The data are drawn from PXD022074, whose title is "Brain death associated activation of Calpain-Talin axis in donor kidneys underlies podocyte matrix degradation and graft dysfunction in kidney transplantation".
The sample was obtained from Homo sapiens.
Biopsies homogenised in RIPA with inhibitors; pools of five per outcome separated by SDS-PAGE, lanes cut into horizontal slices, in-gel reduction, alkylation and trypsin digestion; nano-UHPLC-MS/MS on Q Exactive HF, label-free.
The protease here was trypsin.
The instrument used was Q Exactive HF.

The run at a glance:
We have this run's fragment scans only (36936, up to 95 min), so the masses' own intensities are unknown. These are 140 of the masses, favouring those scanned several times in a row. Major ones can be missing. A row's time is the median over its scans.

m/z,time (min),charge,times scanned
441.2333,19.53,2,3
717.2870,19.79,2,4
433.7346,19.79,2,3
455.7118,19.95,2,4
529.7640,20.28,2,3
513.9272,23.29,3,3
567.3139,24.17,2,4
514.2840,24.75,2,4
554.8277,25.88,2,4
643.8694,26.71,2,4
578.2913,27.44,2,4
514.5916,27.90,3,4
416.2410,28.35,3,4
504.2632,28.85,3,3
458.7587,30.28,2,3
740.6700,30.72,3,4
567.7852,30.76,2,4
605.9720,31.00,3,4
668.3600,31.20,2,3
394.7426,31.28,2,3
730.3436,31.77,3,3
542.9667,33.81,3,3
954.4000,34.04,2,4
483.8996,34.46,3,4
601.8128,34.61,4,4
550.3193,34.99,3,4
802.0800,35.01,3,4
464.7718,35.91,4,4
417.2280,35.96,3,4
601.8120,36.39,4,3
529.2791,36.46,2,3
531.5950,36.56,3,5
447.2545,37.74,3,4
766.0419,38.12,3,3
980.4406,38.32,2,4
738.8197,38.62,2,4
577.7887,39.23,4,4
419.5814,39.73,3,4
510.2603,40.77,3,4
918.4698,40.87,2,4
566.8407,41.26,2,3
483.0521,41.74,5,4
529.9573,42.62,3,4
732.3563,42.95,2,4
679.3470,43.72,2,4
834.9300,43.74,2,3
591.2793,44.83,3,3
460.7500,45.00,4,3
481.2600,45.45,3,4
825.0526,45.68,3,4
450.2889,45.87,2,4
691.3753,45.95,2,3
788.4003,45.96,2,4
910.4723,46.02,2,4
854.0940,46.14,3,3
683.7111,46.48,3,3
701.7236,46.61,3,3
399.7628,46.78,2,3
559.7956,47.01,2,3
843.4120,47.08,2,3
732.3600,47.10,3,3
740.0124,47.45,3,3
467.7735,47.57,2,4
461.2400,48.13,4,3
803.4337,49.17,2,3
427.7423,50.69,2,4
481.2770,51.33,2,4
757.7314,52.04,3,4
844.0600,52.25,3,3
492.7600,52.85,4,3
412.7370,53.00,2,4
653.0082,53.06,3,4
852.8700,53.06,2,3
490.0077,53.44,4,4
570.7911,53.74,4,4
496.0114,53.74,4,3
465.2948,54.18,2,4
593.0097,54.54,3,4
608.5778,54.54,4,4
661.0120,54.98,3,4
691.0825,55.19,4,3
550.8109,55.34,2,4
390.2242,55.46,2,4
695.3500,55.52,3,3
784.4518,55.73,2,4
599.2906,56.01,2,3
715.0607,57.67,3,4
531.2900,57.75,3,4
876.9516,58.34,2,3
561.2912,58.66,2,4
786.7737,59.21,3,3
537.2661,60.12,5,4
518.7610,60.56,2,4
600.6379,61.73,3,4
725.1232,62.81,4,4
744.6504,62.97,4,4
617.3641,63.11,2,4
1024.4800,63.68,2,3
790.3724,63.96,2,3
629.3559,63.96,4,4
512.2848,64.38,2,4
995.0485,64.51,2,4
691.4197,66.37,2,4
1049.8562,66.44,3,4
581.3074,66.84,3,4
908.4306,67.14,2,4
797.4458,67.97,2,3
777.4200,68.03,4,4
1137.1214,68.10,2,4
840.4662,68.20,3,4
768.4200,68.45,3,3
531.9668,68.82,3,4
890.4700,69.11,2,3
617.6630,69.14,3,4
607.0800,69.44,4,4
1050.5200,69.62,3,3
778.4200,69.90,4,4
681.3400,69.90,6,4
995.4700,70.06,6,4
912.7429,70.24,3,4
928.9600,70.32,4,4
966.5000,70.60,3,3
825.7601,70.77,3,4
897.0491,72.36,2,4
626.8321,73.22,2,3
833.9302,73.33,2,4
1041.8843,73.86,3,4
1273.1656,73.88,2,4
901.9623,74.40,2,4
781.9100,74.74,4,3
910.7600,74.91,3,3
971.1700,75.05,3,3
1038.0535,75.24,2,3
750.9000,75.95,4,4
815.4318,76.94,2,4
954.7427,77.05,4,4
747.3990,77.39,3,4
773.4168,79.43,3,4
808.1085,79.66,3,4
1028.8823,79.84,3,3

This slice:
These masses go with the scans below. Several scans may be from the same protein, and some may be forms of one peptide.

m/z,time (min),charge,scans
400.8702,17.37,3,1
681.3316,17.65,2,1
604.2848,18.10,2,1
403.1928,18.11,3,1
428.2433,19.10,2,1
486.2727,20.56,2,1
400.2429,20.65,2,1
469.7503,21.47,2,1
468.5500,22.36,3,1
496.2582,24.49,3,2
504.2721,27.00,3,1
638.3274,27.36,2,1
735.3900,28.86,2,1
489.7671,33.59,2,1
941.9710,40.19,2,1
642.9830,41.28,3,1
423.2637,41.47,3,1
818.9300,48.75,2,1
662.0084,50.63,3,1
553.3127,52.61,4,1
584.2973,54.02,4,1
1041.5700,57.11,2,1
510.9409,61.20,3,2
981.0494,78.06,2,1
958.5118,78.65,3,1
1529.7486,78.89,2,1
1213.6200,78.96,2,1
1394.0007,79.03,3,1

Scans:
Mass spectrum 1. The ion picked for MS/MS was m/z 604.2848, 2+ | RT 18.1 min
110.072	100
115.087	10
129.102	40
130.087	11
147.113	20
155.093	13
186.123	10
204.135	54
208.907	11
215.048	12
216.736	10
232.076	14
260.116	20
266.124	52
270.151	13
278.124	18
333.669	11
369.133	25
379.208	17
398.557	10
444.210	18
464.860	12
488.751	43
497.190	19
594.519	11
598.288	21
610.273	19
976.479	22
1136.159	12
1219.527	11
Candidate peptides: {"AC(+57.02)HQLHQEGK": "99%"}
Source protein: Aldo-keto reductase family 7 member A3 (AKR7A3, O95154) (or a close relative)
Marked peaks: {"imm(H)": 110.07, "y1-H2O": 129.10, "y1-NH3": 130.09, "y1": 147.11, "y2-H2O": 186.12, "y2": 204.14, "b2": 232.08, "int(HQ)": 266.12, "b3": 369.13, "int(HQL)": 379.21, "y4-NH3": 444.21, "y8++": 488.75, "b4": 497.19, "y5": 598.29, "b5": 610.27, "y8": 976.48}

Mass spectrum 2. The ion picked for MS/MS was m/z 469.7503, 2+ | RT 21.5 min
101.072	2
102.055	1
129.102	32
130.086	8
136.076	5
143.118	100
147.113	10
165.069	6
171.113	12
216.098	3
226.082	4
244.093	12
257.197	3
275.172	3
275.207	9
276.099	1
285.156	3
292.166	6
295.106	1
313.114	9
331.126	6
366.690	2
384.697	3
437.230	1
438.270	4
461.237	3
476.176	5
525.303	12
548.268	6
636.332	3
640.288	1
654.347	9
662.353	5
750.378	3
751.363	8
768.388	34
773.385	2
Candidate peptides: {"GINESYKK": "99%"}
Source protein: Palmitoyl-protein thioesterase 1 (PPT1, P50897)
Marked peaks: {"imm(E)": 102.06, "y1-H2O": 129.10, "y1-NH3": 130.09, "imm(Y)": 136.08, "a2": 143.12, "y1": 147.11, "b2": 171.11, "int(NE-CO)": 216.10, "int(NE-H2O)": 226.08, "int(NE)": 244.09, "y2-H2O": 257.20, "y2": 275.21, "b3": 285.16, "int(YK)": 292.17, "int(NES-H2O)": 313.11, "int(NES)": 331.13, "y6++": 384.70, "y3": 438.27, "p-NH3++": 461.24, "y4": 525.30, "y5-H2O": 636.33, "y5": 654.35, "y6-H2O": 750.38, "y6-NH3": 751.36, "y6": 768.39}

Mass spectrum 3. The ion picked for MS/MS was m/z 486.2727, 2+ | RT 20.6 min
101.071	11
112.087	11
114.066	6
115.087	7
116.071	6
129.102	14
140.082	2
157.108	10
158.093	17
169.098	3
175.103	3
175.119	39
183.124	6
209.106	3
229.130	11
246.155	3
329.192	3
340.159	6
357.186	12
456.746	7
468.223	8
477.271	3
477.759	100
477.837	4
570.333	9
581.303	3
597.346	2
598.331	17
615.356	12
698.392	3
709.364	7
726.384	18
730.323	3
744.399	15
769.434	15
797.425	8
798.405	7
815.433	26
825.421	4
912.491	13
Candidate peptides: {"RAEQIQAR": "99%"}
Source protein: Deoxyribose-phosphate aldolase (DERA, Q9Y315)
Marked peaks: {"imm(Q)": 101.07, "imm(R-NH3)": 112.09, "y1-H2O": 157.11, "y1-NH3": 158.09, "y1": 175.12, "y2-NH3": 229.13, "y2": 246.16, "a3": 329.19, "b3-NH3": 340.16, "b3": 357.19, "b4-NH3": 468.22, "p-H2O++": 477.27, "p-NH3++": 477.76, "a5": 570.33, "b5-NH3": 581.30, "b5": 598.33, "y5": 615.36, "a6": 698.39, "b6-NH3": 709.36, "b6": 726.38, "y6": 744.40, "a7": 769.43, "b7": 797.43, "y7-NH3": 798.41, "y7": 815.43}

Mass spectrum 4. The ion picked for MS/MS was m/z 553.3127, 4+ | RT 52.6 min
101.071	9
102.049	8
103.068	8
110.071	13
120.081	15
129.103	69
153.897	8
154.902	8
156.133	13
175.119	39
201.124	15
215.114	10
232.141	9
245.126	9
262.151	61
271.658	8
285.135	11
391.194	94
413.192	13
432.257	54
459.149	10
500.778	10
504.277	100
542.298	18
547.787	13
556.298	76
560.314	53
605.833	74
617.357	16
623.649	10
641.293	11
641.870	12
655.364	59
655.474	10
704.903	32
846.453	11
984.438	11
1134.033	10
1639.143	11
Candidate peptides: {"KALEIYQHQVVVANILESR": "99%"}
Source protein: Phosphopantothenate--cysteine ligase (PPCS, Q9HAB8)
Marked peaks: {"imm(Q)": 101.07, "imm(H)": 110.07, "y1": 175.12, "y2-NH3": 245.13, "y2": 262.15, "y3": 391.19, "y4": 504.28, "b9-NH3++": 547.79, "b9++": 556.30, "b10++": 605.83, "y5": 617.36, "b11++": 655.36, "b12++": 704.90}

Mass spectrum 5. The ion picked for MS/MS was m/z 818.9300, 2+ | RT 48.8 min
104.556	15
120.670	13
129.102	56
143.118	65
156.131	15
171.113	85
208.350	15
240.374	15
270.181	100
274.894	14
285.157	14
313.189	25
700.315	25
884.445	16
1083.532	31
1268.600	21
Candidate peptides: {"AVVVNAAQLASYSQ(+0.98)SK": "80%"}
Source protein: Mitochondrial 2-oxoglutarate/malate carrier protein (SLC25A11, Q02978), if the peptide is right
Marked peaks: {"y1-H2O": 129.10, "a2": 143.12, "b2": 171.11, "b3": 270.18, "int(VNA)": 285.16, "int(VVN)": 313.19, "y6": 700.32, "y10": 1083.53, "y12": 1268.60}

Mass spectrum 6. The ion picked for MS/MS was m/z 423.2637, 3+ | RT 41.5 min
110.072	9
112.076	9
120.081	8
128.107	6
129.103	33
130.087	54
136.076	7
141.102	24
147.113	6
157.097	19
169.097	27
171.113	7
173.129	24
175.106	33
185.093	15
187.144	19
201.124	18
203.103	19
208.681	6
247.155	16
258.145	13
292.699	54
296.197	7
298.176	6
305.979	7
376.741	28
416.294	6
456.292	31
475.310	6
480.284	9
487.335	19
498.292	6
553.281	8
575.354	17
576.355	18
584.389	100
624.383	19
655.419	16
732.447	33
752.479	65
Candidate peptides: {"TTLSLPAPAIRK": "99%"}
Source protein: Phospholipid phosphatase 3 (PLPP3, O14495)
Marked peaks: {"y1-H2O": 129.10, "y1-NH3": 130.09, "int(PA-CO)": 141.10, "y1": 147.11, "int(PA)": 169.10, "int(LS-CO)": 173.13, "a2": 175.11, "b2-H2O": 185.09, "int(LS)": 201.12, "b2": 203.10, "y5++": 292.70, "b3-H2O": 298.18, "y7++": 376.74, "y3": 416.29, "y4": 487.34, "b5-H2O": 498.29, "y11-NH3++": 575.35, "y5": 584.39, "y6": 655.42, "y7": 752.48}

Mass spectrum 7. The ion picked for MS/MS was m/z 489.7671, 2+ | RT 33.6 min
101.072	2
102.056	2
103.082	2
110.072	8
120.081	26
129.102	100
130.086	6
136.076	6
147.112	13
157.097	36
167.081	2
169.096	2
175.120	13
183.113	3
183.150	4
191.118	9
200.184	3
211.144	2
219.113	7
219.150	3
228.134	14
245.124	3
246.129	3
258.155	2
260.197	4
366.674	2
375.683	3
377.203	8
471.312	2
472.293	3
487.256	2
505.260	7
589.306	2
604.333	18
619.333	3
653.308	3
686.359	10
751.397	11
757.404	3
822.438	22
Candidate peptides: {"GVAFVQTEK": "99%"}
Source protein: N-acyl-aromatic-L-amino acid amidohydrolase (carboxylate-forming) (ACY3, Q96HD9)
Marked peaks: {"imm(Q)": 101.07, "imm(E)": 102.06, "imm(F)": 120.08, "a2": 129.10, "y1-NH3": 130.09, "y1": 147.11, "b2": 157.10, "int(AF-CO)": 191.12, "int(AF)": 219.11, "b3": 228.13, "y3": 377.20, "y4-H2O": 487.26, "y4": 505.26, "y5": 604.33, "y6": 751.40, "y7": 822.44}

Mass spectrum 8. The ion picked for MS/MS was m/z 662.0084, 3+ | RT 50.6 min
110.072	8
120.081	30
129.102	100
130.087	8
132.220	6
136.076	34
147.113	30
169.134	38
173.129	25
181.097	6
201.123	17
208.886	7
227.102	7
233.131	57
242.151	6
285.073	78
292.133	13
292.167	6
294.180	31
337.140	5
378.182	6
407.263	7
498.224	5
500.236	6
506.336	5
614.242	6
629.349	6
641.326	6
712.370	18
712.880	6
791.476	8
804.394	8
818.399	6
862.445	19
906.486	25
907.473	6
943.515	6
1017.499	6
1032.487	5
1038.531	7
Candidate peptides: {"M(+15.99)IDGKPEYKN(+0.98)GLDVLFK": "98%"}
Source protein: Mitochondrial 2-oxoglutarate/malate carrier protein (SLC25A11, Q02978)
Marked peaks: {"imm(F)": 120.08, "y1-H2O": 129.10, "y1-NH3": 130.09, "imm(Y)": 136.08, "y1": 147.11, "int(PE)": 227.10, "a2": 233.13, "int(YK)": 292.17, "y2": 294.18, "y3": 407.26, "y4": 506.34, "y12++": 712.37, "y7": 791.48, "y15++": 862.45, "y8": 906.49}

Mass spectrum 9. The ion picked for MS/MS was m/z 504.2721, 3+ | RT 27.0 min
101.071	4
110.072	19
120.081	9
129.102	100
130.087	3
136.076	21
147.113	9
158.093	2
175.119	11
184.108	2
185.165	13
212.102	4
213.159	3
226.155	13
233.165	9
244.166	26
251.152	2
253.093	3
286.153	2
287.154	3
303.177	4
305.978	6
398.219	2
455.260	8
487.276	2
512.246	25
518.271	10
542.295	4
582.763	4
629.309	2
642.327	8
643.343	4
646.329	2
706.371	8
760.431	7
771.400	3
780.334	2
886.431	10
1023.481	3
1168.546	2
Candidate peptides: {"VKFIHDQTSPNPK": "99%"}
Source protein: Tricarboxylate transport protein, mitochondrial (SLC25A1, P53007)
Marked peaks: {"imm(Q)": 101.07, "imm(H)": 110.07, "imm(F)": 120.08, "y1-H2O": 129.10, "y1-NH3": 130.09, "y1": 147.11, "y2-H2O": 226.16, "y2": 244.17, "int(FIH)": 398.22, "y4": 455.26, "y9++": 512.25, "y5": 542.30, "y11++": 642.33, "y6": 643.34, "y12++": 706.37, "y7": 771.40, "y8": 886.43, "y9": 1023.48}

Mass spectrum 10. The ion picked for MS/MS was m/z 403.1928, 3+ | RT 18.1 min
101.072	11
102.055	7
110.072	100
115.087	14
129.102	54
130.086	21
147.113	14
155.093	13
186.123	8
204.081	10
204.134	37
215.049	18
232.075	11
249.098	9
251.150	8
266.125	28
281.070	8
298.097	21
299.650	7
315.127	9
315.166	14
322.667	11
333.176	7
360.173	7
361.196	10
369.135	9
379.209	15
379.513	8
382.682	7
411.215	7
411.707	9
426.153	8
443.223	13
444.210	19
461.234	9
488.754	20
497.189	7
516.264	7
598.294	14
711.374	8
The same neutral mass as scan 1, at another charge and at about the same time. Shared peaks include scan 1's b2, b3, b4, y1, y2, y5 and y8++.
Candidate peptides: {"AC(+57.02)HQLHQEGK": "99%"}
Source protein: Aldo-keto reductase family 7 member A3 (AKR7A3, O95154) (or a close relative)
Marked peaks: {"imm(Q)": 101.07, "imm(E)": 102.06, "imm(H)": 110.07, "y1-H2O": 129.10, "y1-NH3": 130.09, "y1": 147.11, "y2-H2O": 186.12, "a2": 204.08, "y2": 204.13, "b2": 232.08, "b4++": 249.10, "int(LH)": 251.15, "int(HQ)": 266.13, "int(C(+57.02)H)": 298.10, "y5++": 299.65, "int(QEG)": 315.13, "y3-H2O": 315.17, "y3": 333.18, "b3": 369.14, "int(HQL)": 379.21, "y9+++": 379.51, "y7-H2O++": 411.22, "y7-NH3++": 411.71, "int(C(+57.02)HQ)": 426.15, "y4-H2O": 443.22, "y4-NH3": 444.21, "y4": 461.23, "y8++": 488.75, "b4": 497.19, "int(HQLH)": 516.26, "y5": 598.29, "y6": 711.37}

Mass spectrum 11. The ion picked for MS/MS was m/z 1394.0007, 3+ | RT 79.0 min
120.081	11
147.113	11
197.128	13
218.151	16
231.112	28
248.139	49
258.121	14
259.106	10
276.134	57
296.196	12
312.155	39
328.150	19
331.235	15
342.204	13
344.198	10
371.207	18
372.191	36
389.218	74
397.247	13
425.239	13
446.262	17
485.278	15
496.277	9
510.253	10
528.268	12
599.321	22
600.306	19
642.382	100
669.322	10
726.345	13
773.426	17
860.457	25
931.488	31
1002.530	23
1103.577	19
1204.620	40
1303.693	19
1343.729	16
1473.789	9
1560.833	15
Candidate peptides: {"QFLLDSGYFSDNILC(+57.02)HFC(+57.02)ASMISGLVTTAASMPVDIAK": "90%"}
Source protein: Mitochondrial 2-oxoglutarate/malate carrier protein (SLC25A11, Q02978)
Marked peaks: {"imm(F)": 120.08, "y1": 147.11, "int(PV)": 197.13, "y2": 218.15, "a2": 248.14, "b2-H2O": 258.12, "b2-NH3": 259.11, "b2": 276.13, "int(PVD)": 312.16, "y3": 331.24, "int(LLD)": 342.20, "b3-H2O": 371.21, "b3-NH3": 372.19, "b3": 389.22, "int(PVDI)": 425.24, "y4": 446.26, "b4-NH3": 485.28, "int(PVDIA)": 496.28, "b5-H2O": 599.32, "b5-NH3": 600.31, "y6": 642.38, "y7": 773.43, "y8": 860.46, "y9": 931.49, "y10": 1002.53, "y11": 1103.58, "y12": 1204.62, "y13": 1303.69, "y15": 1473.79, "y16": 1560.83}

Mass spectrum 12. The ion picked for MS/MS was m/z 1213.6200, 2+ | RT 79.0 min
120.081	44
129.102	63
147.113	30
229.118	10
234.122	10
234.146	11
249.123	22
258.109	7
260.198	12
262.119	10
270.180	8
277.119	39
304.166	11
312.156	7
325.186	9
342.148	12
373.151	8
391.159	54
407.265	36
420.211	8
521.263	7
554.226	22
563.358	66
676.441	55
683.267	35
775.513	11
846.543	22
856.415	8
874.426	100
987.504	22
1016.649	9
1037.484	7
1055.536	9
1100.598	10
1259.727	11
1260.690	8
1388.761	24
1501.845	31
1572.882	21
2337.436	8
Candidate peptides: {"FENFEDAALEENGLAVIGVFLK at M+1": "99%"}
Source protein: Carbonic anhydrase 5B, mitochondrial (CA5B, Q9Y2D0) (or a close relative)
Marked peaks: {"imm(F)": 120.08, "y1-H2O": 129.10, "y1": 147.11, "int(NF-CO)": 234.12, "a2": 249.12, "int(DAA)": 258.11, "y2": 260.20, "int(NF)": 262.12, "int(VIG)": 270.18, "b2": 277.12, "int(GVF)": 304.17, "b3-H2O": 373.15, "b3": 391.16, "y3": 407.27, "y5": 563.36, "y6": 676.44, "y7": 775.51, "y8": 846.54, "y10": 1016.65, "y12": 1259.73, "y13": 1388.76, "y14": 1501.85, "y15": 1572.88}

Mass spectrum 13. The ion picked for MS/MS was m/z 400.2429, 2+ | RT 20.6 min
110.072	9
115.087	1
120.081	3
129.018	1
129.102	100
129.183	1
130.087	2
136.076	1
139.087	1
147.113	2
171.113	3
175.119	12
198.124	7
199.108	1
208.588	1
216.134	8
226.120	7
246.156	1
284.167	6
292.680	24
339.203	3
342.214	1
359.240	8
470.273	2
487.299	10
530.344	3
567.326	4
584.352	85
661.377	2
Candidate peptides: {"SKPQLAR": "99%"}
Source protein: Methyl-CpG-binding domain protein 2 (MBD2, Q9UBB5) (or a close relative)
Marked peaks: {"y1": 175.12, "b2-H2O": 198.12, "b2-NH3": 199.11, "b2": 216.13, "int(PQ)": 226.12, "y2": 246.16, "y5-NH3++": 284.17, "y5++": 292.68, "int(PQL)": 339.20, "y3-NH3": 342.21, "y3": 359.24, "y4-NH3": 470.27, "y4": 487.30, "y5-NH3": 567.33, "y5": 584.35}

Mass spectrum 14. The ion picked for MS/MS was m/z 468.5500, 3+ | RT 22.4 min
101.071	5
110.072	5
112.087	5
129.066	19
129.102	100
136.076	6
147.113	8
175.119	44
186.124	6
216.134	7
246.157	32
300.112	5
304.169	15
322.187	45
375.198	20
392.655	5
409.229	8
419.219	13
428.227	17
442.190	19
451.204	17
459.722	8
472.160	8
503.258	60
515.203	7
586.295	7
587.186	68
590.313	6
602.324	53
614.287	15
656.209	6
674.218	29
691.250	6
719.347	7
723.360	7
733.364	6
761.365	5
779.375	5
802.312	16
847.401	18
Candidate peptides: {"C(+39.99)RGDDSKVQEAR": "70%"}
Source protein: Phospholipid phosphatase 3 (PLPP3, O14495), if the peptide is right
Marked peaks: {"imm(Q)": 101.07, "imm(R-NH3)": 112.09, "y1": 175.12, "int(SK)": 216.13, "y2": 246.16, "b2": 300.11, "y3": 375.20, "b7-H2O++": 392.66, "y7++": 409.23, "b8-H2O++": 442.19, "b4": 472.16, "y4": 503.26, "b5": 587.19, "y5": 602.32, "b6-H2O": 656.21, "b6": 674.22, "b7": 802.31}

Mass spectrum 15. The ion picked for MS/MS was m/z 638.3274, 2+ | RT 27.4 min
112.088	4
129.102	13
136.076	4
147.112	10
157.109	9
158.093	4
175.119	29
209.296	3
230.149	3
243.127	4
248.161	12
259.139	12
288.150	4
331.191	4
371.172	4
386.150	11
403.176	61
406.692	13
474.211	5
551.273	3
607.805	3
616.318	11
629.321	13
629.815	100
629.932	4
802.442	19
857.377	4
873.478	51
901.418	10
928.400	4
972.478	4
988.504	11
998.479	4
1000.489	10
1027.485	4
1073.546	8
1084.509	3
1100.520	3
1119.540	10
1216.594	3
Candidate peptides: {"RMDAPTSAAVTR": "99%"}
Source protein: Aldo-keto reductase family 7 member A3 (AKR7A3, O95154) (or a close relative)
Marked peaks: {"imm(R-NH3)": 112.09, "y1-H2O": 157.11, "y1-NH3": 158.09, "y1": 175.12, "y2-NH3": 259.14, "b2": 288.15, "b7-H2O++": 371.17, "b3-NH3": 386.15, "b3": 403.18, "b8-H2O++": 406.69, "b4": 474.21, "b11++": 551.27, "p-H2O++": 629.32, "p-NH3++": 629.82, "y8": 802.44, "y9": 873.48, "b9": 901.42, "y10": 988.50, "b10": 1000.49, "b11-NH3": 1084.51, "y11": 1119.54}

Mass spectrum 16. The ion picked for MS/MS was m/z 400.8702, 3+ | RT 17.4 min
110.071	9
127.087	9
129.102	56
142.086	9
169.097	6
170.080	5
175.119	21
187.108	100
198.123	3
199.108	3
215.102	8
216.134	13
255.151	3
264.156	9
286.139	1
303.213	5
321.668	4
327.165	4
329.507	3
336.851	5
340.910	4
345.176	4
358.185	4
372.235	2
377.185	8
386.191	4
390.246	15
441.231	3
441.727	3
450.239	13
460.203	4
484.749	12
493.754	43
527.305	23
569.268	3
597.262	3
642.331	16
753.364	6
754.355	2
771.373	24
Candidate peptides: {"DVSKEDHSKR": "99%"}
Source protein: Caspase-3 (CASP3, P42574)
Marked peaks: {"imm(H)": 110.07, "y1": 175.12, "a2": 187.11, "int(SK-H2O)": 198.12, "b2": 215.10, "int(SK)": 216.13, "y4-H2O++": 255.15, "y4++": 264.16, "y2": 303.21, "y5++": 321.67, "int(SKE-H2O)": 327.17, "y8+++": 329.51, "int(SKE)": 345.18, "y3-H2O": 372.24, "y6-H2O++": 377.19, "y6++": 386.19, "y3": 390.25, "y7-H2O++": 441.23, "y7-NH3++": 441.73, "y7++": 450.24, "int(SKED)": 460.20, "y8-H2O++": 484.75, "y8++": 493.75, "y4": 527.31, "y5": 642.33, "y6-H2O": 753.36, "y6": 771.37}

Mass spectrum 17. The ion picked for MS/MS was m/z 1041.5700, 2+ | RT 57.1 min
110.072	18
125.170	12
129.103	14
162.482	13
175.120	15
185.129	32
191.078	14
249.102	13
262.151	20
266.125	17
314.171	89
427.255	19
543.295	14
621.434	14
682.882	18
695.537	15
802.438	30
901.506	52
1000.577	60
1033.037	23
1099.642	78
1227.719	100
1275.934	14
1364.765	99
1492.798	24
Candidate peptides: {"ALEIYQHQVVVANILESR": "99%"}
Source protein: Phosphopantothenate--cysteine ligase (PPCS, Q9HAB8)
Marked peaks: {"imm(H)": 110.07, "y1": 175.12, "b2": 185.13, "y2": 262.15, "int(QH)": 266.13, "b3": 314.17, "b4": 427.26, "y12++": 682.88, "y7": 802.44, "y8": 901.51, "y9": 1000.58, "p-NH3++": 1033.04, "y10": 1099.64, "y11": 1227.72, "y12": 1364.77, "y13": 1492.80}

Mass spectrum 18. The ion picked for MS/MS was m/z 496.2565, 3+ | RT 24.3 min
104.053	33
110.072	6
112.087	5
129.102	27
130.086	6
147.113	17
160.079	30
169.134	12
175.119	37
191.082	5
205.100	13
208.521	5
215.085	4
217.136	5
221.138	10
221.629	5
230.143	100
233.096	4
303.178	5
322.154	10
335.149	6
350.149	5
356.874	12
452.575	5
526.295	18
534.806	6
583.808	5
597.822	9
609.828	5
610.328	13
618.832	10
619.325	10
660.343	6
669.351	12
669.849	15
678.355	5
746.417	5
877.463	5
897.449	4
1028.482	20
Candidate peptides: {"MTADGRLPADQRR": "90%"}
Source protein: Mitochondrial 2-oxoglutarate/malate carrier protein (SLC25A11, Q02978)
Marked peaks: {"imm(M)": 104.05, "imm(R-NH3)": 112.09, "y1": 175.12, "a2": 205.10, "b2-H2O": 215.09, "y3-NH3++": 221.63, "y3++": 230.14, "b2": 233.10, "y12+++": 452.58, "y9-NH3++": 526.30, "y9++": 534.81, "y10-NH3++": 583.81, "y11-H2O++": 618.83, "y11-NH3++": 619.33, "y12-H2O++": 669.35, "y12-NH3++": 669.85, "y12++": 678.36, "b10": 1028.48}

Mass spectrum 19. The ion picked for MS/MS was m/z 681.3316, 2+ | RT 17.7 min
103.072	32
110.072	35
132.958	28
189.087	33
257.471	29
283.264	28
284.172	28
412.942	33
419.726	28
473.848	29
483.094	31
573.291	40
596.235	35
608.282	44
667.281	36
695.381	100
Candidate peptides: {"SEGAGGHAPGKEHK": "90%"}
Source protein: 5'-AMP-activated protein kinase subunit beta-2 (PRKAB2, O43741)
Marked peaks: {"imm(H)": 110.07, "a2": 189.09, "y2": 284.17, "y12++": 573.29, "b7": 596.24, "b13++": 608.28, "b8": 667.28, "y6": 695.38}

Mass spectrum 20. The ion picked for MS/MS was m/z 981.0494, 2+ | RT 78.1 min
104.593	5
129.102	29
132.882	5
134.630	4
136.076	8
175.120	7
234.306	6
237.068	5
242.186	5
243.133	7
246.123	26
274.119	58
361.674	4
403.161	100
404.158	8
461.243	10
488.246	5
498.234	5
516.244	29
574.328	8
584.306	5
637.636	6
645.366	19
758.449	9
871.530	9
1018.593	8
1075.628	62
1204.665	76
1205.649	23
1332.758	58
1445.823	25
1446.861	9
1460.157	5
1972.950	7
Candidate peptides: {"SWELLKEGFLLALTQGR": "99%"}
Source protein: N-acetyl-D-glucosamine kinase (NAGK, Q9UJ70)
Marked peaks: {"y1": 175.12, "int(LK)": 242.19, "int(EL)": 243.13, "a2": 246.12, "b2": 274.12, "b3": 403.16, "y4": 461.24, "a4": 488.25, "b4-H2O": 498.23, "b4": 516.24, "y5": 574.33, "y6": 645.37, "y7": 758.45, "y8": 871.53, "y9": 1018.59, "y10": 1075.63, "y11": 1204.67, "y12": 1332.76, "y13": 1445.82}

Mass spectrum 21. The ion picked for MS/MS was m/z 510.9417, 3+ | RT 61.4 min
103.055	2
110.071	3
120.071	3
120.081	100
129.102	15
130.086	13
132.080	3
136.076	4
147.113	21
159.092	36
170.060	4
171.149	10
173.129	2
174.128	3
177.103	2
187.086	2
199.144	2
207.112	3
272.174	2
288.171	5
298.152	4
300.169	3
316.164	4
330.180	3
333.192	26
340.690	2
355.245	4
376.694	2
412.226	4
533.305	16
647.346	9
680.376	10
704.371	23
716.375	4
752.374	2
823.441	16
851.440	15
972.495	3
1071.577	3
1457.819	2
Candidate peptides: {"VVRYEGFFSLWK": "99%"}
Source protein: Mitochondrial 2-oxoglutarate/malate carrier protein (SLC25A11, Q02978)
Marked peaks: {"imm(F)": 120.08, "y1-H2O": 129.10, "y1-NH3": 130.09, "imm(Y)": 136.08, "y1": 147.11, "imm(W)": 159.09, "a2": 171.15, "b2": 199.14, "int(LW-CO)": 272.17, "int(LW)": 300.17, "y2-NH3": 316.16, "y2": 333.19, "y5++": 340.69, "b3": 355.25, "y4": 533.31, "b5": 647.35, "y5": 680.38, "b6": 704.37, "y11++": 716.38, "a7": 823.44, "b7": 851.44}

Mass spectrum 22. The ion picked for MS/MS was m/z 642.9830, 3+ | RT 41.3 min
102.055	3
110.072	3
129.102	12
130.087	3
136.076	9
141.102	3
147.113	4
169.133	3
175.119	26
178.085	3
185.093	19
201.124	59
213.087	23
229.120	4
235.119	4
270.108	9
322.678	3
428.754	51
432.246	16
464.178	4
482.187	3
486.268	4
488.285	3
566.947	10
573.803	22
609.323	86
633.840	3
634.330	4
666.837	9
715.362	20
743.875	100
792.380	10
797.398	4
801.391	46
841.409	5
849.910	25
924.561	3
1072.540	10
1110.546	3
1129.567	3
Candidate peptides: {"DLPDGPDAPADRQQYLR": "99%"}
Source protein: Synaptosomal-associated protein 29 (SNAP29, O95721)
Marked peaks: {"imm(Y)": 136.08, "y1": 175.12, "int(PD-CO)": 185.09, "a2": 201.12, "int(PD)": 213.09, "b2": 229.12, "int(PDG)": 270.11, "y6++": 432.25, "int(PDGPD)": 482.19, "y15+++": 566.95, "y9++": 573.80, "y10++": 609.32, "y11++": 666.84, "y12++": 715.36, "y13++": 743.88, "y14-H2O++": 792.38, "y14++": 801.39, "y15-NH3++": 841.41, "y15++": 849.91, "y9-NH3": 1129.57}

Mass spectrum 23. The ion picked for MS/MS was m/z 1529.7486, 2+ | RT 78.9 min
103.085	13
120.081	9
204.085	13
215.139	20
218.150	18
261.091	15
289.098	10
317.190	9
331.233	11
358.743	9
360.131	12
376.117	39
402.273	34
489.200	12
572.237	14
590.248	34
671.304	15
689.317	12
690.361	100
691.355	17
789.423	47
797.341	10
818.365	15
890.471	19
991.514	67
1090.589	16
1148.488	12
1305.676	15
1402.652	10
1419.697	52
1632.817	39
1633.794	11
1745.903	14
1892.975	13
Candidate peptides: {"TLMEDVENSFFLNVNSQVTTVC(+57.02)QALAK": "99%"}
Source protein: Palmitoyl-protein thioesterase 1 (PPT1, P50897)
Marked peaks: {"imm(F)": 120.08, "b2": 215.14, "y2": 218.15, "int(ME)": 261.09, "int(C(+57.02)Q)": 289.10, "y3": 331.23, "int(C(+57.02)QA)": 360.13, "int(MED)": 376.12, "y4": 402.27, "int(LMED)": 489.20, "b5-H2O": 572.24, "b5": 590.25, "b6-H2O": 671.30, "b6": 689.32, "y6": 690.36, "y7": 789.42, "b7": 818.37, "y8": 890.47, "y9": 991.51, "y10": 1090.59, "b10-H2O": 1148.49, "y12": 1305.68, "y15": 1632.82, "y16": 1745.90, "y17": 1892.98}

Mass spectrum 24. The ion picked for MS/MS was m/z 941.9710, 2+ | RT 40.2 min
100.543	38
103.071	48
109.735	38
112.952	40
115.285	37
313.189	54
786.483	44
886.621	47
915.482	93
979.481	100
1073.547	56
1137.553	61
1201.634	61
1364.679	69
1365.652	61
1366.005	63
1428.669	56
Candidate peptides: {"ALQAAYGASAPSM(+15.99)TSATLR": "40%"}
Source protein: Aldo-keto reductase family 7 member A3 (AKR7A3, O95154), if the peptide is right
Marked peaks: {"b3": 313.19, "y9": 979.48, "y11": 1137.55, "y14-CH4SO": 1364.68, "y14": 1428.67}

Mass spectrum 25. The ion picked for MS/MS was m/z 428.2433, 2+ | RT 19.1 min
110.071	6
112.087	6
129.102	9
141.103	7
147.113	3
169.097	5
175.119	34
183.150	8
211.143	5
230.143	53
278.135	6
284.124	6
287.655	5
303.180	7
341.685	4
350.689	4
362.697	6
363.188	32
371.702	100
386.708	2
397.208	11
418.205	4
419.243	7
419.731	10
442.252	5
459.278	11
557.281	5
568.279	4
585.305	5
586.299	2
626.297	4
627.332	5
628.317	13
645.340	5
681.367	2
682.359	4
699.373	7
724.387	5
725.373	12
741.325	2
Candidate peptides: {"LPADQRR": "99%"}
Source protein: Mitochondrial 2-oxoglutarate/malate carrier protein (SLC25A11, Q02978)
Marked peaks: {"imm(R-NH3)": 112.09, "int(PA-CO)": 141.10, "int(PA)": 169.10, "y1": 175.12, "a2": 183.15, "b2": 211.14, "int(PAD)": 284.12, "y4++": 287.66, "y6-H2O++": 362.70, "y6-NH3++": 363.19, "y6++": 371.70, "b4": 397.21, "p-H2O++": 419.24, "p-NH3++": 419.73, "y3-NH3": 442.25, "y3": 459.28, "y4-NH3": 557.28, "int(PADQR)": 568.28, "y5-H2O": 627.33, "y5-NH3": 628.32, "y5": 645.34, "b6": 681.37, "y6-H2O": 724.39, "y6-NH3": 725.37}

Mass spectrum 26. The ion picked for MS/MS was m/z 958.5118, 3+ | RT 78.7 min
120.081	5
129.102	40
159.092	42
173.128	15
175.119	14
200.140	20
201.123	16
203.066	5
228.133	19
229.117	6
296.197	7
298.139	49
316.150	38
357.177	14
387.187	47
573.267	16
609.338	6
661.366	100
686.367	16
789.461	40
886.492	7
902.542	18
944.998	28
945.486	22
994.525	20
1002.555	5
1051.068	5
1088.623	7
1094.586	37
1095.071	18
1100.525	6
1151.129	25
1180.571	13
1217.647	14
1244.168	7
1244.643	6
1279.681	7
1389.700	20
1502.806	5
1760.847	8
Candidate peptides: {"DSLAWLSLVKEELGDEWLKPELFR": "99%"}
Source protein: Deoxyribose-phosphate aldolase (DERA, Q9Y315)
Marked peaks: {"imm(F)": 120.08, "imm(W)": 159.09, "int(SL-CO)": 173.13, "y1": 175.12, "int(SL)": 201.12, "b2": 203.07, "b3-H2O": 298.14, "b3": 316.15, "b4": 387.19, "b5": 573.27, "y9++": 609.34, "y5": 661.37, "b12++": 686.37, "y6": 789.46, "y7": 902.54, "y15++": 945.00, "y16++": 994.53, "y17++": 1051.07, "y8": 1088.62, "y18++": 1094.59, "y19++": 1151.13, "y20++": 1244.17, "y21++": 1279.68, "y12": 1502.81}

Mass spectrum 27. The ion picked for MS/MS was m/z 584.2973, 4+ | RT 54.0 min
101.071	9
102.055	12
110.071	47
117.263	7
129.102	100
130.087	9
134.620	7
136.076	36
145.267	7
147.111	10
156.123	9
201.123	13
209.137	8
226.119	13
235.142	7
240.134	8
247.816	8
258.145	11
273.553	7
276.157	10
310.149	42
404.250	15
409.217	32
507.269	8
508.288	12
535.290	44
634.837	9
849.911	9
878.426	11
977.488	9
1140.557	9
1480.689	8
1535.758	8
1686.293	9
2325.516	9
Candidate peptides: {"ATHVVQSEVDKYVDDIMKEK": "99%"}
Source protein: ELMO domain-containing protein 2 (ELMOD2, Q8IZ81)
Marked peaks: {"imm(Q)": 101.07, "imm(E)": 102.06, "imm(H)": 110.07, "y1-H2O": 129.10, "y1-NH3": 130.09, "imm(Y)": 136.08, "y1": 147.11, "y2-H2O": 258.15, "y2": 276.16, "b3": 310.15, "y3": 404.25, "b4": 409.22, "b5": 508.29, "y4": 535.29, "y10++": 634.84, "y14++": 849.91, "y7": 878.43, "y8": 977.49, "y9": 1140.56}

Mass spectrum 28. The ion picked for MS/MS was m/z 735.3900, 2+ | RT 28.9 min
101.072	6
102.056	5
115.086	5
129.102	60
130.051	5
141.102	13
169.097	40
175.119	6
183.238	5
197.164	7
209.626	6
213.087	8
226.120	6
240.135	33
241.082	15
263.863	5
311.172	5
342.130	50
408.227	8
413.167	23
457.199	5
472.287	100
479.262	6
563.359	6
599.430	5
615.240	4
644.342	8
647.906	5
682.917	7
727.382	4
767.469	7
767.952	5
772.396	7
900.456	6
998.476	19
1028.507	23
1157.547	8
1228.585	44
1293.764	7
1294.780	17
Candidate peptides: {"KIAEGAQQGDPLSR": "99%"}
Source protein: N-acetyl-D-glucosamine kinase (NAGK, Q9UJ70)
Marked peaks: {"imm(Q)": 101.07, "imm(E)": 102.06, "y1": 175.12, "y4": 472.29, "y6": 644.34, "y7": 772.40, "y8": 900.46, "b10": 998.48, "y10": 1028.51, "y11": 1157.55, "y12": 1228.59}

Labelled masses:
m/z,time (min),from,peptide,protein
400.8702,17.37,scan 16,DVSKEDHSKR,CASP3
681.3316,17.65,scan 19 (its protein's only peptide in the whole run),SEGAGGHAPGKEHK,PRKAB2 (rests on one peptide)
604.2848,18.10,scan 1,AC(+57.02)HQLHQEGK,AKR7A3 (or a close relative)
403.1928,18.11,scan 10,AC(+57.02)HQLHQEGK,AKR7A3 (or a close relative)
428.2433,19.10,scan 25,LPADQRR,SLC25A11
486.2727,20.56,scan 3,RAEQIQAR,DERA
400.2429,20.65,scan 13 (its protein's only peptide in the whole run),SKPQLAR,MBD2 (or a close relative) (rests on one peptide)
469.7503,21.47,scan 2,GINESYKK,PPT1
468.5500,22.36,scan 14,C(+39.99)RGDDSKVQEAR (uncertain),"PLPP3, if the peptide is right"
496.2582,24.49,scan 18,MTADGRLPADQRR,SLC25A11
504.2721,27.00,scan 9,VKFIHDQTSPNPK,SLC25A1
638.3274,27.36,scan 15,RMDAPTSAAVTR,AKR7A3 (or a close relative)
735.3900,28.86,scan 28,KIAEGAQQGDPLSR,NAGK
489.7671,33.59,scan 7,GVAFVQTEK,ACY3
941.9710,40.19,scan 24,ALQAAYGASAPSM(+15.99)TSATLR (only a guess),"AKR7A3, if the peptide is right"
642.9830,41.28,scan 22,DLPDGPDAPADRQQYLR,SNAP29
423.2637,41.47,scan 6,TTLSLPAPAIRK,PLPP3
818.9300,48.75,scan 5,AVVVNAAQLASYSQ(+0.98)SK (uncertain),"SLC25A11, if the peptide is right"
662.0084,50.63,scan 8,M(+15.99)IDGKPEYKN(+0.98)GLDVLFK,SLC25A11
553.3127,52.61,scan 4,KALEIYQHQVVVANILESR,PPCS
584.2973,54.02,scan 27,ATHVVQSEVDKYVDDIMKEK,ELMOD2
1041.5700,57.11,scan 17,ALEIYQHQVVVANILESR,PPCS
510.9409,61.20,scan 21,VVRYEGFFSLWK,SLC25A11
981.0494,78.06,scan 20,SWELLKEGFLLALTQGR,NAGK
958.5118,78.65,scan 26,DSLAWLSLVKEELGDEWLKPELFR,DERA
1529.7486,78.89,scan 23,TLMEDVENSFFLNVNSQVTTVC(+57.02)QALAK,PPT1
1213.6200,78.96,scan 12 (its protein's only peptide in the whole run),FENFEDAALEENGLAVIGVFLK at M+1,CA5B (or a close relative) (rests on one peptide)
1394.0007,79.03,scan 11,QFLLDSGYFSDNILC(+57.02)HFC(+57.02)ASMISGLVTTAASMPVDIAK,SLC25A11

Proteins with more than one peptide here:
- Scans 1, 10 and 15: 2 peptides of Aldo-keto reductase family 7 member A3 (AKR7A3, O95154). These scans cover residues 22-33 and 127-136 of its 331 residues. Each could also come from a close relative. Scan 24 may belong here too.
- Scans 2 and 23: 2 peptides of Palmitoyl-protein thioesterase 1 (PPT1, P50897). These scans cover residues 75-101 and 210-217 of its 306 residues.
- Scans 3 and 26: 2 peptides of Deoxyribose-phosphate aldolase (DERA, Q9Y315). These scans cover residues 28-35 and 264-287 of its 318 residues.
- Scans 4 and 17: 2 peptides of Phosphopantothenate--cysteine ligase (PPCS, Q9HAB8). These scans cover residues 245-263 of its 311 residues.
- Scans 8, 11, 18, 21 and 25: 5 peptides of Mitochondrial 2-oxoglutarate/malate carrier protein (SLC25A11, Q02978). These scans cover residues 147-159, 207-244 and 252-280 of its 314 residues. Scan 5 may belong here too.
- Scans 20 and 28: 2 peptides of N-acetyl-D-glucosamine kinase (NAGK, Q9UJ70). These scans cover residues 219-232 and 275-291 of its 344 residues.